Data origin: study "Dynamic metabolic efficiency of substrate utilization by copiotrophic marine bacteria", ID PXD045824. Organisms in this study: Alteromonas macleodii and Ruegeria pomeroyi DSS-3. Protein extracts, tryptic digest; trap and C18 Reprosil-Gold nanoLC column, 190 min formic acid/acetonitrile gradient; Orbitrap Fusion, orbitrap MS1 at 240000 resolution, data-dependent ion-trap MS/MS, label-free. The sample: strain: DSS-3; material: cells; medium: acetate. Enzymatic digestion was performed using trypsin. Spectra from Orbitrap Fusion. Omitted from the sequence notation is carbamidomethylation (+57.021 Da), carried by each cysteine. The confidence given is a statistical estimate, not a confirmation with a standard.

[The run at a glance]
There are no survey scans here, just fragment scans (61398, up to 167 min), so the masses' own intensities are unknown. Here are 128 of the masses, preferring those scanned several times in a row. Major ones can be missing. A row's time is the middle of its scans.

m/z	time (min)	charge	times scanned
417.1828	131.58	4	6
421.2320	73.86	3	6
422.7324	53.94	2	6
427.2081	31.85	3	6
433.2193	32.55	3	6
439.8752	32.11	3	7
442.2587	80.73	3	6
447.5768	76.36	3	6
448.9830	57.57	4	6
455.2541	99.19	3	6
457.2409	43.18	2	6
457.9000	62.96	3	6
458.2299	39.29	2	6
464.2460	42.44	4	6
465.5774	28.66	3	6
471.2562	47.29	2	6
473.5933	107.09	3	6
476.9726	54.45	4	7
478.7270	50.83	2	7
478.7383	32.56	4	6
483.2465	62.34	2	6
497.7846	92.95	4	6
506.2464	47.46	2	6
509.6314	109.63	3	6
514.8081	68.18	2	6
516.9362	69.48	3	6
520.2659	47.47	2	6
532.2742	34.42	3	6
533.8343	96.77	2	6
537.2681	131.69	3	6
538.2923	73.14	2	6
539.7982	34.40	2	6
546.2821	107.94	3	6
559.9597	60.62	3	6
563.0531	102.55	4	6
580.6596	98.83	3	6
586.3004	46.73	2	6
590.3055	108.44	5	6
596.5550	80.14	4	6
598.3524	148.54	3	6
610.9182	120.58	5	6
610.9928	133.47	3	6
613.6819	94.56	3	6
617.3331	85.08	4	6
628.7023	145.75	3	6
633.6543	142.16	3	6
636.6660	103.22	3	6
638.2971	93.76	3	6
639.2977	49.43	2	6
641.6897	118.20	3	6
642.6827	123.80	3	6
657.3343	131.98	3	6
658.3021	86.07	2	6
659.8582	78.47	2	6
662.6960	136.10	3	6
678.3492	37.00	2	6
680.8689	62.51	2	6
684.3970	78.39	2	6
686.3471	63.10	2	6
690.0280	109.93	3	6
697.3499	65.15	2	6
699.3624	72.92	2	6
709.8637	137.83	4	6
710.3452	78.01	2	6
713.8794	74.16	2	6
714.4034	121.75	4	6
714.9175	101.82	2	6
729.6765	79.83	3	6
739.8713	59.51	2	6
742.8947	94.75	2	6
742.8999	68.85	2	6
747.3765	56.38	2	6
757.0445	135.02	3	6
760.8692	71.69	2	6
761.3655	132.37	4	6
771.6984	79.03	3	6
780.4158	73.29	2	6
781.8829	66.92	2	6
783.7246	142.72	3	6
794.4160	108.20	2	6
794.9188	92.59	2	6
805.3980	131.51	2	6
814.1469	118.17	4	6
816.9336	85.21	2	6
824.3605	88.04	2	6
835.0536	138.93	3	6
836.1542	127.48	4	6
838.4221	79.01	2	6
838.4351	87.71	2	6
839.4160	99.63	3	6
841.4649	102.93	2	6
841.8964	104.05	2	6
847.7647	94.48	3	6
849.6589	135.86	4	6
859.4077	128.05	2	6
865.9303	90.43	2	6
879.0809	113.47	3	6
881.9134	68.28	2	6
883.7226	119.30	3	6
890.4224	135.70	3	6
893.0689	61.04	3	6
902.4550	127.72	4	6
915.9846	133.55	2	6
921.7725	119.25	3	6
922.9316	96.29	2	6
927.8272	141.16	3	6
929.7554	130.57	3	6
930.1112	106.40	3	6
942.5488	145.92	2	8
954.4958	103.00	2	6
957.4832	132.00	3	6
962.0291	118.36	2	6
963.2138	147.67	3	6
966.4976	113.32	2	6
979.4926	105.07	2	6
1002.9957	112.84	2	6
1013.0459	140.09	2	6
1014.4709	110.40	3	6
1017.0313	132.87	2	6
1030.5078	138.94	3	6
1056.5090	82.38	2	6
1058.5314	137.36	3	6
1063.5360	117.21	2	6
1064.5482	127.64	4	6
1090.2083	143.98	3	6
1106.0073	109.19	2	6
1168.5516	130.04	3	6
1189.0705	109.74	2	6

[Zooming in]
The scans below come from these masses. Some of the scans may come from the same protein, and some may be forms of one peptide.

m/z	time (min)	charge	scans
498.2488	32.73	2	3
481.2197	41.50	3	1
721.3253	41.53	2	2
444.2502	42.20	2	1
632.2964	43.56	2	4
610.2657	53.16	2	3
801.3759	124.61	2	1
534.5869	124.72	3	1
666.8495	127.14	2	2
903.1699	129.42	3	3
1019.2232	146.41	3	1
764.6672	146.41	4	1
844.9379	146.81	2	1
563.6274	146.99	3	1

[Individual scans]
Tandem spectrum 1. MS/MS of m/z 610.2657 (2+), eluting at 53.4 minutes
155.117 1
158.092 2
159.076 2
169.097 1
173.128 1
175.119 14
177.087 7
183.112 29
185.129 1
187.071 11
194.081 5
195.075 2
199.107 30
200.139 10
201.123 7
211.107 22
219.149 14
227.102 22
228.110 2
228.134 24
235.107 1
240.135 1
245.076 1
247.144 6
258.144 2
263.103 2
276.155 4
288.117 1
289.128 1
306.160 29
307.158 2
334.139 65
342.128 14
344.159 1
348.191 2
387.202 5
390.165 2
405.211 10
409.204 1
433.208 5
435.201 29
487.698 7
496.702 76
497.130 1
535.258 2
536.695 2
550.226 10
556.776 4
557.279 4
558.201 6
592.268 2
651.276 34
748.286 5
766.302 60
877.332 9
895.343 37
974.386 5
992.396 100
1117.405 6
Peaks accounted for:
- 175.119: y1 +R
- 306.160: y2 +M
- 435.201: y3 +E
- 550.226: y4 +D
- 651.276: y5 +T
- 766.302: y6 +D
- 895.343: y7 +E
- 992.396: y8 +P
- 496.702: y8 2+
- 228.134: b2 +LN
- 158.092: y1-NH3
- 748.286: y6-H2O
- 877.332: y7-H2O
- 974.386: y8-H2O
- 487.698: y8-H2O 2+
- 211.107: b2-NH3
- 200.139: a2
- 199.107: int. PE-CO
- 227.102: int. PE
- 245.076: int. ED
- 342.128: int. PED
- 558.201: int. PEDTD
Peptide matches:
1. LNPEDTDEMR	0.99
From: AAA+ ATPase domain-containing protein (SPOA0124, Q5LLA2)

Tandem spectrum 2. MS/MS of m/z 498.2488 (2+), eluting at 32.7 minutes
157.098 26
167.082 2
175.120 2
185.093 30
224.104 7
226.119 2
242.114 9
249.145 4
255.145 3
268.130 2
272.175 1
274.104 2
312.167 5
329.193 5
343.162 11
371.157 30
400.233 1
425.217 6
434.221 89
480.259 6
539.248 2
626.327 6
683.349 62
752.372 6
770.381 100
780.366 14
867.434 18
Peaks accounted for:
- 175.120: y1 +R
- 272.175: y2 +P
- 329.193: y3 +G
- 400.233: y4 +A
- 249.145: y5 2+ +P
- 626.327: y6 +E
- 683.349: y7 +G
- 770.381: y8 +S
- 867.434: y9 +P
- 434.221: y9 2+
- 226.119: b3 +GAP
- 255.145: y2-NH3
- 312.167: y3-NH3
- 480.259: y5-NH3
- 752.372: y8-H2O
- 425.217: y9-H2O 2+
- 157.098: int. PS-CO
- 167.082: int. PS-H2O
- 185.093: int. PS
- 224.104: int. PSG-H2O
- 242.114: int. PSG
- 274.104: int. SGE
- 371.157: int. PSGE
- 539.248: int. PSGEPA
Peptide matches:
1. GAPSGEPAGPR	0.99
From: AAA+ ATPase domain-containing protein (SPOA0124, Q5LLA2)

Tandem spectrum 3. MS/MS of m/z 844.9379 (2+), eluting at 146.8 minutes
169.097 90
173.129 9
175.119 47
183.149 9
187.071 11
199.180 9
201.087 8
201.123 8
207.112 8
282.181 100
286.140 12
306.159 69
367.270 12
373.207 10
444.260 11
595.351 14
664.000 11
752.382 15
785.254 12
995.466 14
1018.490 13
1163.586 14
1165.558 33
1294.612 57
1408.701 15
Peaks accounted for:
- 175.119: y1 +R
- 306.159: y2 +M
- 752.382: y6
- 995.466: y8 +QD
- 1165.558: y10 +AV
- 1294.612: y11 +E
- 169.097: b2 +PA
- 282.181: b3 +L
- 595.351: b6 +IEA
- 187.071: int. AD
- 201.087: int. EA
Peptide matches:
1. PALIEAVQDIFADMR	0.99
From: AAA+ ATPase domain-containing protein (SPOA0124, Q5LLA2)

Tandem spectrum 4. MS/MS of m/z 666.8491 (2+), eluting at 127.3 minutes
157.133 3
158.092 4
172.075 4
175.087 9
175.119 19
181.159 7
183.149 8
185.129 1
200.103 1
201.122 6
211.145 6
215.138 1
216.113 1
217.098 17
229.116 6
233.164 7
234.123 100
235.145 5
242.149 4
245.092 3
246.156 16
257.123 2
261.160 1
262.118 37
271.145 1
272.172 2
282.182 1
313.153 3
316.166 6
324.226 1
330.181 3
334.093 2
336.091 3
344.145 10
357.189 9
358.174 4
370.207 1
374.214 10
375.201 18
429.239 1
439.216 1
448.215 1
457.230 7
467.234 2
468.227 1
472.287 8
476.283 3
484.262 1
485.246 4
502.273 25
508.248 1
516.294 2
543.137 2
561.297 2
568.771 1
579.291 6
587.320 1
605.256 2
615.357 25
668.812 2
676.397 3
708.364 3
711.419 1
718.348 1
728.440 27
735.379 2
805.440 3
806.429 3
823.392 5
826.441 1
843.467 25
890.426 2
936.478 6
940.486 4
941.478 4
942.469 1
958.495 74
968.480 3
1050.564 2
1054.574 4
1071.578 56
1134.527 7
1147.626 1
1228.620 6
Peaks accounted for:
- 175.119: y1 +R
- 246.156: y2 +A
- 374.214: y3 +Q
- 502.273: y4 +Q
- 615.357: y5 +L
- 728.440: y6 +L
- 843.467: y7 +D
- 958.495: y8 +D
- 1071.578: y9 +I
- 262.118: b2 +NF
- 375.201: b3 +I
- 605.256: b5 +DD
- 158.092: y1-NH3
- 484.262: y4-H2O
- 485.246: y4-NH3
- 711.419: y6-NH3
- 826.441: y7-NH3
- 940.486: y8-H2O
- 245.092: b2-NH3
- 357.189: b3-H2O
- 358.174: b3-NH3
- 941.478: b8-H2O
- 234.123: a2
- 200.103: int. QA
- 233.164: int. FI-CO
- 242.149: int. LQ
- 257.123: int. QQ
- 261.160: int. FI
- 344.145: int. IDD
- 370.207: int. LQQ
Peptide matches:
1. NFIDDLLQQAR	0.99
From: AAA+ ATPase domain-containing protein (SPOA0124, Q5LLA2)
Probably co-isolated: DLLDIKPLGKPVPIEEVESITSIR (4+, m/z 666.13): b2 229.116, b4 457.230, y4 476.283, y6 676.397, y7 805.440

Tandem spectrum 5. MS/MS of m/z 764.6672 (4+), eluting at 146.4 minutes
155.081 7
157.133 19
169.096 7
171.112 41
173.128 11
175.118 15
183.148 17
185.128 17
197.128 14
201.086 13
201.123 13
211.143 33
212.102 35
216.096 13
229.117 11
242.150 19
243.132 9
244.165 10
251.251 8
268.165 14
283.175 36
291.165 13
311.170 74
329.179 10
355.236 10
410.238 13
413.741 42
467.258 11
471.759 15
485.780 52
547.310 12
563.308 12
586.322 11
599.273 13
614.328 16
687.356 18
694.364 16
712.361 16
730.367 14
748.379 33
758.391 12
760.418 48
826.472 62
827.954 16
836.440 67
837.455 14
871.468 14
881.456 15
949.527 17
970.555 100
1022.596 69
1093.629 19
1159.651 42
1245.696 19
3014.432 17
Peaks accounted for:
- 760.418: y7
- 970.555: y9 +PL
- 485.780: y9 2+
- 1245.696: y12 +GFA
- 827.954: y17 2+
- 185.128: b2 +LA
- 730.367: b7
- 586.322: y11-NH3 2+
- 614.328: y12-H2O 2+
- 712.361: b7-H2O
- 157.133: a2
- 212.102: int. PGG
- 311.170: int. PGGV
- 329.179: int. SQI
- 410.238: int. PGGVV
- 467.258: int. PGGVVG
Peptide matches:
1. LAETLDSIVSQIMPGGVVGFAPLSEANVLK	0.60
From: AAA+ ATPase domain-containing protein (SPOA0124, Q5LLA2), if the peptide is right
Probably co-isolated: VAALLSGDVDFIAPVPPTDLKR (3+, m/z 765.43): b2 171.112, y1 175.118, b3 242.150, b4 355.236, y7 826.472, y9 1022.596, y10 1093.629

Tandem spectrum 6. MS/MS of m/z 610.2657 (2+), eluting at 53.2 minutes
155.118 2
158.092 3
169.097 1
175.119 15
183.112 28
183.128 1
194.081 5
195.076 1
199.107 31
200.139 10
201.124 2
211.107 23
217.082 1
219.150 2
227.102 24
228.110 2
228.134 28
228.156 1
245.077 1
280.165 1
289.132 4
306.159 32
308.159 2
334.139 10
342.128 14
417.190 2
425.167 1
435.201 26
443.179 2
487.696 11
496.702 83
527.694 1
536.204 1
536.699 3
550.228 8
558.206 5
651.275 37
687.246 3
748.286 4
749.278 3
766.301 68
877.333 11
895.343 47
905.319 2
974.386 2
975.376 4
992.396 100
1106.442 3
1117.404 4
Same precursor as scan 1 and at about the same time. Recurring here: scan 1's y2, y3, y4, y5, y6, y7, y8 and y8 2+.
Peaks accounted for:
- 175.119: y1 +R
- 306.159: y2 +M
- 435.201: y3 +E
- 550.228: y4 +D
- 651.275: y5 +T
- 766.301: y6 +D
- 895.343: y7 +E
- 992.396: y8 +P
- 496.702: y8 2+
- 1106.442: y9 +N
- 228.134: b2 +LN
- 158.092: y1-NH3
- 289.132: y2-NH3
- 417.190: y3-H2O
- 748.286: y6-H2O
- 749.278: y6-NH3
- 877.333: y7-H2O
- 974.386: y8-H2O
- 975.376: y8-NH3
- 487.696: y8-H2O 2+
- 211.107: b2-NH3
- 308.159: b3-NH3
- 200.139: a2
- 199.107: int. PE-CO
- 217.082: int. DT
- 227.102: int. PE
- 245.077: int. ED
- 342.128: int. PED
- 443.179: int. PEDT
- 558.206: int. PEDTD
- 687.246: int. PEDTDE
Peptide matches:
1. LNPEDTDEMR	0.99
From: AAA+ ATPase domain-containing protein (SPOA0124, Q5LLA2)

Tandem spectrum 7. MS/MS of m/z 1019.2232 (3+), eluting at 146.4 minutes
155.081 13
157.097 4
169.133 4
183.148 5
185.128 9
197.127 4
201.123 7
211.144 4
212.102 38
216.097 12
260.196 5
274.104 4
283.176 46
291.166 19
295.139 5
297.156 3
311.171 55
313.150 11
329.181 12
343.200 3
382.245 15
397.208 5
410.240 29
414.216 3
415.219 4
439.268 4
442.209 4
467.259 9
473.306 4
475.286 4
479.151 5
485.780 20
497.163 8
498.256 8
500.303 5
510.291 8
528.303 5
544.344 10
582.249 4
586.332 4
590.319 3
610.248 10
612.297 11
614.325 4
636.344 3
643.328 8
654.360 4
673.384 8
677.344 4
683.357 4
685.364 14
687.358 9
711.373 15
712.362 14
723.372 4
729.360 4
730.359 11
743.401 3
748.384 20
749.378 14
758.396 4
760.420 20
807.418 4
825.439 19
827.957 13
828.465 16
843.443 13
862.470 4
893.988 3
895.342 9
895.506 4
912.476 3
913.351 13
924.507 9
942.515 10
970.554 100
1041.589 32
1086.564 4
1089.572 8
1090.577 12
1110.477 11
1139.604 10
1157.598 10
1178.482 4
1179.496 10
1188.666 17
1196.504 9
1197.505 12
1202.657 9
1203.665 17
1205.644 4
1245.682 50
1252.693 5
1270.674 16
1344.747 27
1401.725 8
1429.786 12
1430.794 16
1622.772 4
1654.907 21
Peaks accounted for:
- 260.196: y2 +LK
- 473.306: y4 +NV
- 544.344: y5 +A
- 673.384: y6 +E
- 760.420: y7 +S
- 970.554: y9 +PL
- 485.780: y9 2+
- 1041.589: y10 +A
- 1188.666: y11 +F
- 1245.682: y12 +G
- 1344.747: y13 +V
- 1654.907: y17
- 827.957: y17 2+
- 185.128: b2 +LA
- 415.219: b4 +ET
- 528.303: b5 +L
- 643.328: b6 +D
- 730.359: b7 +S
- 843.443: b8 +I
- 942.515: b9 +V
- 1157.598: b11 +SQ
- 1270.674: b12 +I
- 1401.725: b13 +M
- 397.208: b4-H2O
- 510.291: b5-H2O
- 825.439: b8-H2O
- 924.507: b9-H2O
- 500.303: a5
- 155.081: int. PG
- 157.097: int. GV
- 183.148: int. PL-CO
- 201.123: int. SI
- 211.144: int. PL
- 212.102: int. PGG
- 216.097: int. SQ
- 311.171: int. PGGV
- 329.181: int. SQI
- 410.240: int. PGGVV
- 467.259: int. PGGVVG
- 498.256: int. PLSEA
- 612.297: int. PLSEAN
- 828.465: y17 2+ iso1
Peptide matches:
1. LAETLDSIVSQIMPGGVVGFAPLSEANVLK	0.90
From: AAA+ ATPase domain-containing protein (SPOA0124, Q5LLA2)

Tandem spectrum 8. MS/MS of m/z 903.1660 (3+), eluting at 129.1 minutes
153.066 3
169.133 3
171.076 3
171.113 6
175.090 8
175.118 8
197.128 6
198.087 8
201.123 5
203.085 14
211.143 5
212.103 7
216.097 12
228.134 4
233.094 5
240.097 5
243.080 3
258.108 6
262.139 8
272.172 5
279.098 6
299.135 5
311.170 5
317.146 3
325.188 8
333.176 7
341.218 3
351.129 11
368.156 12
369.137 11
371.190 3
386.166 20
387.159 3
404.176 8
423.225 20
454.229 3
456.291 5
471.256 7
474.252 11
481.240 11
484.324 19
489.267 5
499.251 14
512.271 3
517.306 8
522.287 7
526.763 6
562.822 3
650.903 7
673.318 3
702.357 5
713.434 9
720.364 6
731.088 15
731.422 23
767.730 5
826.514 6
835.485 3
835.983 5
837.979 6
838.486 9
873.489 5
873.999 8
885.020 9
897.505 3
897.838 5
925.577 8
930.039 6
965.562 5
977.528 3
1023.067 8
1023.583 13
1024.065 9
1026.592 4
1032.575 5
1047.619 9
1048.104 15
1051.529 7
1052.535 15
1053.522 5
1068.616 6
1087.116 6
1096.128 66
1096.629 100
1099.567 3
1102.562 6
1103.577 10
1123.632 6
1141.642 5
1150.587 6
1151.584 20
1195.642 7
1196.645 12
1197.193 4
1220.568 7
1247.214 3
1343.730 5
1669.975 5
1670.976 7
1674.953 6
Peaks accounted for:
- 262.139: y2 +DK
- 333.176: y3 +A
- 517.306: y5 +AL
- 1026.592: y10
- 1123.632: y11 +P
- 1669.975: y16
- 835.485: y16 2+
- 885.020: y17 2+ +V
- 1047.619: y20 2+ +PLD
- 216.097: b2 +QS
- 317.146: b3 +T
- 404.176: b4 +S
- 1096.128: b21 2+
- 198.087: b2-H2O
- 299.135: b3-H2O
- 386.166: b4-H2O
- 499.251: b5-H2O
- 1087.116: b21-H2O 2+
- 897.505: p-NH3 3+
- 371.190: int. DALA
- 423.225: int. PPLD
- 835.983: y16 2+ iso1
- 897.838: p-NH3 3+ iso1
- 1096.629: b21 2+ iso1
- 1670.976: y16 iso1
Peptide matches:
1. QSTSIPPLDVPRPPVPPALLDALADK	0.90
From: AAA+ ATPase domain-containing protein (SPOA0124, Q5LLA2)
Probably co-isolated: TPHLGDVPYAVVMEPNLVVEYYAK (3+, m/z 902.13): y5 673.318, b7 720.364, b11 1150.587, y10 1195.642

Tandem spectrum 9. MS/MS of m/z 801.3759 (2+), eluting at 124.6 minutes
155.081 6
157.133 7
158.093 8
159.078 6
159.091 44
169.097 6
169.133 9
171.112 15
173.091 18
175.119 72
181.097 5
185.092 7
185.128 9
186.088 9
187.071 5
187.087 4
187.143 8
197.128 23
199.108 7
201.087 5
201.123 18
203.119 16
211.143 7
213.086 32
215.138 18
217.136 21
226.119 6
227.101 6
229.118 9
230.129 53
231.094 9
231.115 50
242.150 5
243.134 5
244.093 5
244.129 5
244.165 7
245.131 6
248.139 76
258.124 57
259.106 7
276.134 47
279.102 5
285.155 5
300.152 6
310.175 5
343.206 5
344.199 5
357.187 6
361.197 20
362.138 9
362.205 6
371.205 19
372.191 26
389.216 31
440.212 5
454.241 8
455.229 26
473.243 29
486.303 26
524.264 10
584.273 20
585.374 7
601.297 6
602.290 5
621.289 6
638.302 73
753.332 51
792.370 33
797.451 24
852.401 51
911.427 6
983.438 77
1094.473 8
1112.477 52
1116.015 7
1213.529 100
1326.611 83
Peaks accounted for:
- 175.119: y1 +R
- 361.197: y2 +W
- 524.264: y3 +Y
- 638.302: y4 +N
- 753.332: y5 +D
- 852.401: y6 +V
- 983.438: y7 +M
- 1112.477: y8 +E
- 1213.529: y9 +T
- 1326.611: y10 +L
- 276.134: b2 +QF
- 389.216: b3 +L
- 158.093: y1-NH3
- 1094.473: y8-H2O
- 258.124: b2-H2O
- 259.106: b2-NH3
- 371.205: b3-H2O
- 372.191: b3-NH3
- 473.243: b4-NH3
- 601.297: b5-H2O
- 248.139: a2
- 792.370: p-H2O 2+
- 187.143: int. LT-CO
- 197.128: int. LT-H2O
- 203.119: int. MV-CO
- 215.138: int. LT
- 231.115: int. MV
- 344.199: int. FLT-H2O
- 362.138: int. TEM
- 362.205: int. FLT
- 159.091: immonium W
Peptide matches:
1. QFLTEMVDNYWR	0.99
From: AAA+ ATPase domain-containing protein (SPOA0124, Q5LLA2)

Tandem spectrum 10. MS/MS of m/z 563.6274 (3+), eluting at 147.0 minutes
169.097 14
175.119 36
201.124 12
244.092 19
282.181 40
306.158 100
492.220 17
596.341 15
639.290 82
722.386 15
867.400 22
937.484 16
Same neutral mass as scan 3, at another charge and at about the same time. Shared peaks include that scan's b2, b3, y1 and y2.
Peaks accounted for:
- 175.119: y1 +R
- 306.158: y2 +M
- 492.220: y4 +AD
- 639.290: y5 +F
- 867.400: y7 +DI
- 169.097: b2 +PA
- 282.181: b3 +L
- 244.092: int. QD
Peptide matches:
1. PALIEAVQDIFADMR	0.99
From: AAA+ ATPase domain-containing protein (SPOA0124, Q5LLA2)

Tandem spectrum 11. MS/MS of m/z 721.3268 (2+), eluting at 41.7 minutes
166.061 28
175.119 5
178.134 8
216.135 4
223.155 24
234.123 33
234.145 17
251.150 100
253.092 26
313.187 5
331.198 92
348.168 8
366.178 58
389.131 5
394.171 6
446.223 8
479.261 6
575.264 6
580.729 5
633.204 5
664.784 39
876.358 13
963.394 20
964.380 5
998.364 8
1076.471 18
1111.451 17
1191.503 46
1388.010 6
Peaks accounted for:
- 234.145: y2 +SK
- 331.198: y3 +P
- 446.223: y4 +D
- 575.264: y5 +E
- 876.358: y8 +GED
- 963.394: y9 +S
- 1076.471: y10 +I
- 1191.503: y11 +D
- 664.784: y12 2+ +H
- 251.150: b2 +LH
- 366.178: b3 +D
- 479.261: b4 +I
- 1111.451: b10
- 216.135: y2-H2O
- 313.187: y3-H2O
- 348.168: b3-H2O
- 223.155: a2
- 253.092: int. HD
- 389.131: int. SGED
Peptide matches:
1. LHDISGEDEDPSK	0.99
From: AAA+ ATPase domain-containing protein (SPOA0124, Q5LLA2)

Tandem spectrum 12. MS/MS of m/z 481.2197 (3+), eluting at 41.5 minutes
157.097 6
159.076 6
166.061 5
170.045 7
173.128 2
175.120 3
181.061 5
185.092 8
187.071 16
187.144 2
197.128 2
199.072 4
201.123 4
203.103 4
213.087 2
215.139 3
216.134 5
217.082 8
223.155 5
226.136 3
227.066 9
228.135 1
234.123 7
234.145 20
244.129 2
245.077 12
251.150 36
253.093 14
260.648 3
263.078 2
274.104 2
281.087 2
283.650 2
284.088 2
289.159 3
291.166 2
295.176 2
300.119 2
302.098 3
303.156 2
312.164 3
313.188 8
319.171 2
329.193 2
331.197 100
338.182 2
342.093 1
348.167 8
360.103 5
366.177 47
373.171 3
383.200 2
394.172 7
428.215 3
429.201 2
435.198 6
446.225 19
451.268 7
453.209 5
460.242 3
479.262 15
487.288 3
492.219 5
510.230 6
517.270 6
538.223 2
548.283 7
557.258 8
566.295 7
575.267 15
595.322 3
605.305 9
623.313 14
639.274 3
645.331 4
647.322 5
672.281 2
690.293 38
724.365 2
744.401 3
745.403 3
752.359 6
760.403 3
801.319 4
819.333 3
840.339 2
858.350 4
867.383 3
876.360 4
Same neutral mass as scan 11, in a different charge state and at about the same time. Recurring here: scan 11's b2, b3, b4, y2, y3, y4, y5 and y8.
Peaks accounted for:
- 234.145: y2 +SK
- 331.197: y3 +P
- 446.225: y4 +D
- 575.267: y5 +E
- 690.293: y6 +D
- 819.333: y7 +E
- 876.360: y8 +G
- 251.150: b2 +LH
- 366.177: b3 +D
- 479.262: b4 +I
- 566.295: b5 +S
- 283.650: b5 2+
- 623.313: b6 +G
- 312.164: b6 2+
- 752.359: b7 +E
- 867.383: b8 +D
- 216.134: y2-H2O
- 313.188: y3-H2O
- 157.097: y3-H2O 2+
- 428.215: y4-H2O
- 429.201: y4-NH3
- 557.258: y5-H2O
- 672.281: y6-H2O
- 801.319: y7-H2O
- 858.350: y8-H2O
- 348.167: b3-H2O
- 548.283: b5-H2O
- 605.305: b6-H2O
- 303.156: b6-H2O 2+
- 223.155: a2
- 338.182: a3
- 451.268: a4
- 595.322: a6
- 724.365: a7
- 159.076: int. GE-CO
- 173.128: int. IS-CO
- 185.092: int. PS
- 187.071: int. GE
- 201.123: int. IS
- 213.087: int. DP
- 217.082: int. ED-CO
- 227.066: int. ED-H2O
- 245.077: int. ED
- 253.093: int. HD
- 274.104: int. SGE
- 284.088: int. GED-H2O
- 300.119: int. DPS
- 302.098: int. GED
- 342.093: int. DED-H2O
- 360.103: int. DED
- 373.171: int. DISG
- 453.209: int. HDIS
Peptide matches:
1. LHDISGEDEDPSK	0.99
From: AAA+ ATPase domain-containing protein (SPOA0124, Q5LLA2)

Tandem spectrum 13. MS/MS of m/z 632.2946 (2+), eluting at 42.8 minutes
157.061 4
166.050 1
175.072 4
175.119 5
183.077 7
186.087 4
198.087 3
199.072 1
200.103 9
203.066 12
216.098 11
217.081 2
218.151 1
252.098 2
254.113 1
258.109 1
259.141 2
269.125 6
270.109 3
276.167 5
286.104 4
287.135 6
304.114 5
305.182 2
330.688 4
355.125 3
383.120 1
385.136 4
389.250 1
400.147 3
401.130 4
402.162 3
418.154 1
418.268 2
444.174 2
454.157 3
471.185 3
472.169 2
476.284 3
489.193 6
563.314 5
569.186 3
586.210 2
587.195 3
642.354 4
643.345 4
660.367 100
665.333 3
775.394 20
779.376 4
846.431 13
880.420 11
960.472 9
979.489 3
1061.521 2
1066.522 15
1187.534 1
Peaks accounted for:
- 175.119: y1 +R
- 276.167: y2 +T
- 389.250: y3 +I
- 476.284: y4 +S
- 563.314: y5 +S
- 660.367: y6 +P
- 330.688: y6 2+
- 775.394: y7 +D
- 846.431: y8 +A
- 960.472: y9 +N
- 1061.521: y10 +T
- 203.066: b2 +SD
- 304.114: b3 +T
- 418.154: b4 +N
- 489.193: b5 +A
- 259.141: y2-NH3
- 642.354: y6-H2O
- 643.345: y6-NH3
- 286.104: b3-H2O
- 400.147: b4-H2O
- 401.130: b4-NH3
- 471.185: b5-H2O
- 472.169: b5-NH3
- 586.210: b6-H2O
- 587.195: b6-NH3
- 175.072: a2
- 186.087: int. NA
- 198.087: int. TN-H2O
- 199.072: int. DT-H2O
- 216.098: int. TN
- 217.081: int. DT
- 269.125: int. TNA-H2O
- 287.135: int. TNA
- 402.162: int. DTNA
Peptide matches:
1. SDTNADPSSITR	0.99
From: AAA+ ATPase domain-containing protein (SPOA0124, Q5LLA2)

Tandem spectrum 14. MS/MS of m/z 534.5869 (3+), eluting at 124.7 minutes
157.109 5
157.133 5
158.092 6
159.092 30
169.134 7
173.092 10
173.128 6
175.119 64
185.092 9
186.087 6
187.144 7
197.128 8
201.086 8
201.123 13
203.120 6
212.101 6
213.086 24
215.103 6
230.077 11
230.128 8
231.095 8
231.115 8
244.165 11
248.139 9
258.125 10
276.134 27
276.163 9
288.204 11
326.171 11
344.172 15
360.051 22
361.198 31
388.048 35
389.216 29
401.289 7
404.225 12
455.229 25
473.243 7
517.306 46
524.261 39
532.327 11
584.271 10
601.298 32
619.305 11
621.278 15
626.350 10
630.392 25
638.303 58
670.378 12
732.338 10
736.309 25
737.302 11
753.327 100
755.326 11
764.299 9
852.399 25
Same neutral mass as scan 9, at another charge and at about the same time. Recurring here: scan 9's b2, b3, y1, y2, y3, y4, y5 and y6.
Peaks accounted for:
- 175.119: y1 +R
- 361.198: y2 +W
- 524.261: y3 +Y
- 638.303: y4 +N
- 753.327: y5 +D
- 852.399: y6 +V
- 276.134: b2 +QF
- 389.216: b3 +L
- 619.305: b5 +TE
- 157.109: y1-H2O
- 158.092: y1-NH3
- 344.172: y2-NH3
- 621.278: y4-NH3
- 736.309: y5-NH3
- 258.125: b2-H2O
- 473.243: b4-NH3
- 601.298: b5-H2O
- 732.338: b6-H2O
- 248.139: a2
- 203.120: int. MV-CO
- 213.086: int. TE-H2O
- 215.103: int. VD
- 230.077: int. DN
- 231.095: int. TE
- 231.115: int. MV
- 159.092: immonium W
Peptide matches:
1. QFLTEMVDNYWR	0.99
From: AAA+ ATPase domain-containing protein (SPOA0124, Q5LLA2)

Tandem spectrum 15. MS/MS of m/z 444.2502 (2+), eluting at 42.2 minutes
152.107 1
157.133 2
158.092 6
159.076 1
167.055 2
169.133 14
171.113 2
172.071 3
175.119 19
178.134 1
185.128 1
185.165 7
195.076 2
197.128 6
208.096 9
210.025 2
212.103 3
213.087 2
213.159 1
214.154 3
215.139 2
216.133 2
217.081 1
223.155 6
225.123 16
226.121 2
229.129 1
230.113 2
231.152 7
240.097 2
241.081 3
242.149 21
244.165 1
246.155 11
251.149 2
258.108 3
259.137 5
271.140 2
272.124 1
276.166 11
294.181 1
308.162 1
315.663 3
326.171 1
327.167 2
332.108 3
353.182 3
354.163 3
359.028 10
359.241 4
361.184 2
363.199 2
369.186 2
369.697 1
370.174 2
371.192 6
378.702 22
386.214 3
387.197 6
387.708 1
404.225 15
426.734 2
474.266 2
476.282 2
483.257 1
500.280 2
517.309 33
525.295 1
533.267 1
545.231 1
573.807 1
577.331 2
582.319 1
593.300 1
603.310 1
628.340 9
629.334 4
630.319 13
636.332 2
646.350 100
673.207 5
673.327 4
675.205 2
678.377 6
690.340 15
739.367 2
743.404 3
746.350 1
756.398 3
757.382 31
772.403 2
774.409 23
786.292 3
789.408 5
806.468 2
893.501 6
Peaks accounted for:
- 175.119: y1 +R
- 276.166: y2 +T
- 404.225: y3 +Q
- 517.309: y4 +L
- 646.350: y5 +E
- 774.409: y6 +Q
- 387.708: y6 2+
- 242.149: b2 +LQ
- 371.192: b3 +E
- 158.092: y1-NH3
- 259.137: y2-NH3
- 386.214: y3-H2O
- 387.197: y3-NH3
- 500.280: y4-NH3
- 628.340: y5-H2O
- 756.398: y6-H2O
- 757.382: y6-NH3
- 378.702: y6-H2O 2+
- 225.123: b2-NH3
- 353.182: b3-H2O
- 354.163: b3-NH3
- 214.154: a2
- 212.103: int. QT-H2O
- 230.113: int. QT
- 240.097: int. QE-H2O
- 258.108: int. QE
Peptide matches:
1. LQELQTR	0.99
From: AAA+ ATPase domain-containing protein (SPOA0124, Q5LLA2)

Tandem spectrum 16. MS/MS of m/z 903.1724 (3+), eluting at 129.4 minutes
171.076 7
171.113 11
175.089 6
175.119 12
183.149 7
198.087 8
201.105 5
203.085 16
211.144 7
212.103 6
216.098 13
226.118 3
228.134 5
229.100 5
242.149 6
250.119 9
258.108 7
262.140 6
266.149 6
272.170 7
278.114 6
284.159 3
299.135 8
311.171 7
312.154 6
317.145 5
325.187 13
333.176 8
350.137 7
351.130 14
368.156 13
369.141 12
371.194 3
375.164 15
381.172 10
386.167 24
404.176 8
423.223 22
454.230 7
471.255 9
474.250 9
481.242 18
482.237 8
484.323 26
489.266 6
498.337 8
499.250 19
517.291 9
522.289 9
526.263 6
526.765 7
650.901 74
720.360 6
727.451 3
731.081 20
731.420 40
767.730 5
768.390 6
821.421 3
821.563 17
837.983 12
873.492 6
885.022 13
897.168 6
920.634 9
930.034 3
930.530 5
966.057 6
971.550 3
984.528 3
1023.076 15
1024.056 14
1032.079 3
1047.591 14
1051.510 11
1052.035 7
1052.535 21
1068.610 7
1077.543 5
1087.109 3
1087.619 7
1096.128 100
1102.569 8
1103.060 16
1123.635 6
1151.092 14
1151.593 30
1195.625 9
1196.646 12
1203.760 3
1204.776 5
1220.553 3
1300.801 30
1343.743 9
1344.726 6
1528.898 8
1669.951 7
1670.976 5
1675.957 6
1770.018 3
The same precursor as scan 8 and at about the same time. The peaks in common include scan 8's b3, b4, b21 2+, y2, y3, y11, y16 and y17 2+.
Peaks accounted for:
- 262.140: y2 +DK
- 333.176: y3 +A
- 517.291: y5 +AL
- 1123.635: y11
- 1669.951: y16
- 885.022: y17 2+ +V
- 1047.591: y20 2+ +PLD
- 216.098: b2 +QS
- 317.145: b3 +T
- 404.176: b4 +S
- 1096.128: b21 2+
- 1087.619: y21-NH3 2+
- 198.087: b2-H2O
- 299.135: b3-H2O
- 386.167: b4-H2O
- 499.250: b5-H2O
- 1087.109: b21-H2O 2+
- 897.168: p-H2O 3+
- 266.149: int. PPA
- 312.154: int. DVP
- 371.194: int. DALA
- 423.223: int. PPLD
- 522.289: int. PPLDV
Peptide matches:
1. QSTSIPPLDVPRPPVPPALLDALADK	0.90
From: AAA+ ATPase domain-containing protein (SPOA0124, Q5LLA2)

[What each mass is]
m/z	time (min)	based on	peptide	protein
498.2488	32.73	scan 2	GAPSGEPAGPR	AAA+ ATPase domain-containing protein (Q5LLA2)
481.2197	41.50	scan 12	LHDISGEDEDPSK	AAA+ ATPase domain-containing protein (Q5LLA2)
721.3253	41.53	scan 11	LHDISGEDEDPSK	AAA+ ATPase domain-containing protein (Q5LLA2)
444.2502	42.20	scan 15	LQELQTR	AAA+ ATPase domain-containing protein (Q5LLA2)
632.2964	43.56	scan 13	SDTNADPSSITR	AAA+ ATPase domain-containing protein (Q5LLA2)
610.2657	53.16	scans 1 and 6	LNPEDTDEMR	AAA+ ATPase domain-containing protein (Q5LLA2)
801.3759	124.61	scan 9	QFLTEMVDNYWR	AAA+ ATPase domain-containing protein (Q5LLA2)
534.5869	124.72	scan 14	QFLTEMVDNYWR	AAA+ ATPase domain-containing protein (Q5LLA2)
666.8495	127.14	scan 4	NFIDDLLQQAR	AAA+ ATPase domain-containing protein (Q5LLA2)
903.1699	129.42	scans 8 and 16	QSTSIPPLDVPRPPVPPALLDALADK	AAA+ ATPase domain-containing protein (Q5LLA2)
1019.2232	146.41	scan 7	LAETLDSIVSQIMPGGVVGFAPLSEANVLK	AAA+ ATPase domain-containing protein (Q5LLA2)
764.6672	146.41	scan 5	LAETLDSIVSQIMPGGVVGFAPLSEANVLK (uncertain)	AAA+ ATPase domain-containing protein (Q5LLA2), if the peptide is right
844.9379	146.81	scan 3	PALIEAVQDIFADMR	AAA+ ATPase domain-containing protein (Q5LLA2)
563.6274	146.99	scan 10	PALIEAVQDIFADMR	AAA+ ATPase domain-containing protein (Q5LLA2)

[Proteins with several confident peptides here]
- Scans 1, 2, 3, 4, 6, 7, 8, 9, 10, 11, 12, 13, 14, 15 and 16: 10 peptides of AAA+ ATPase domain-containing protein (SPOA0124, Q5LLA2). These scans cover residues 76-87, 167-178, 230-236, 254-279, 352-366, 406-415, 536-546, 692-702, 750-779 and 817-829 of its 986 residues. Scan 5 may belong here too.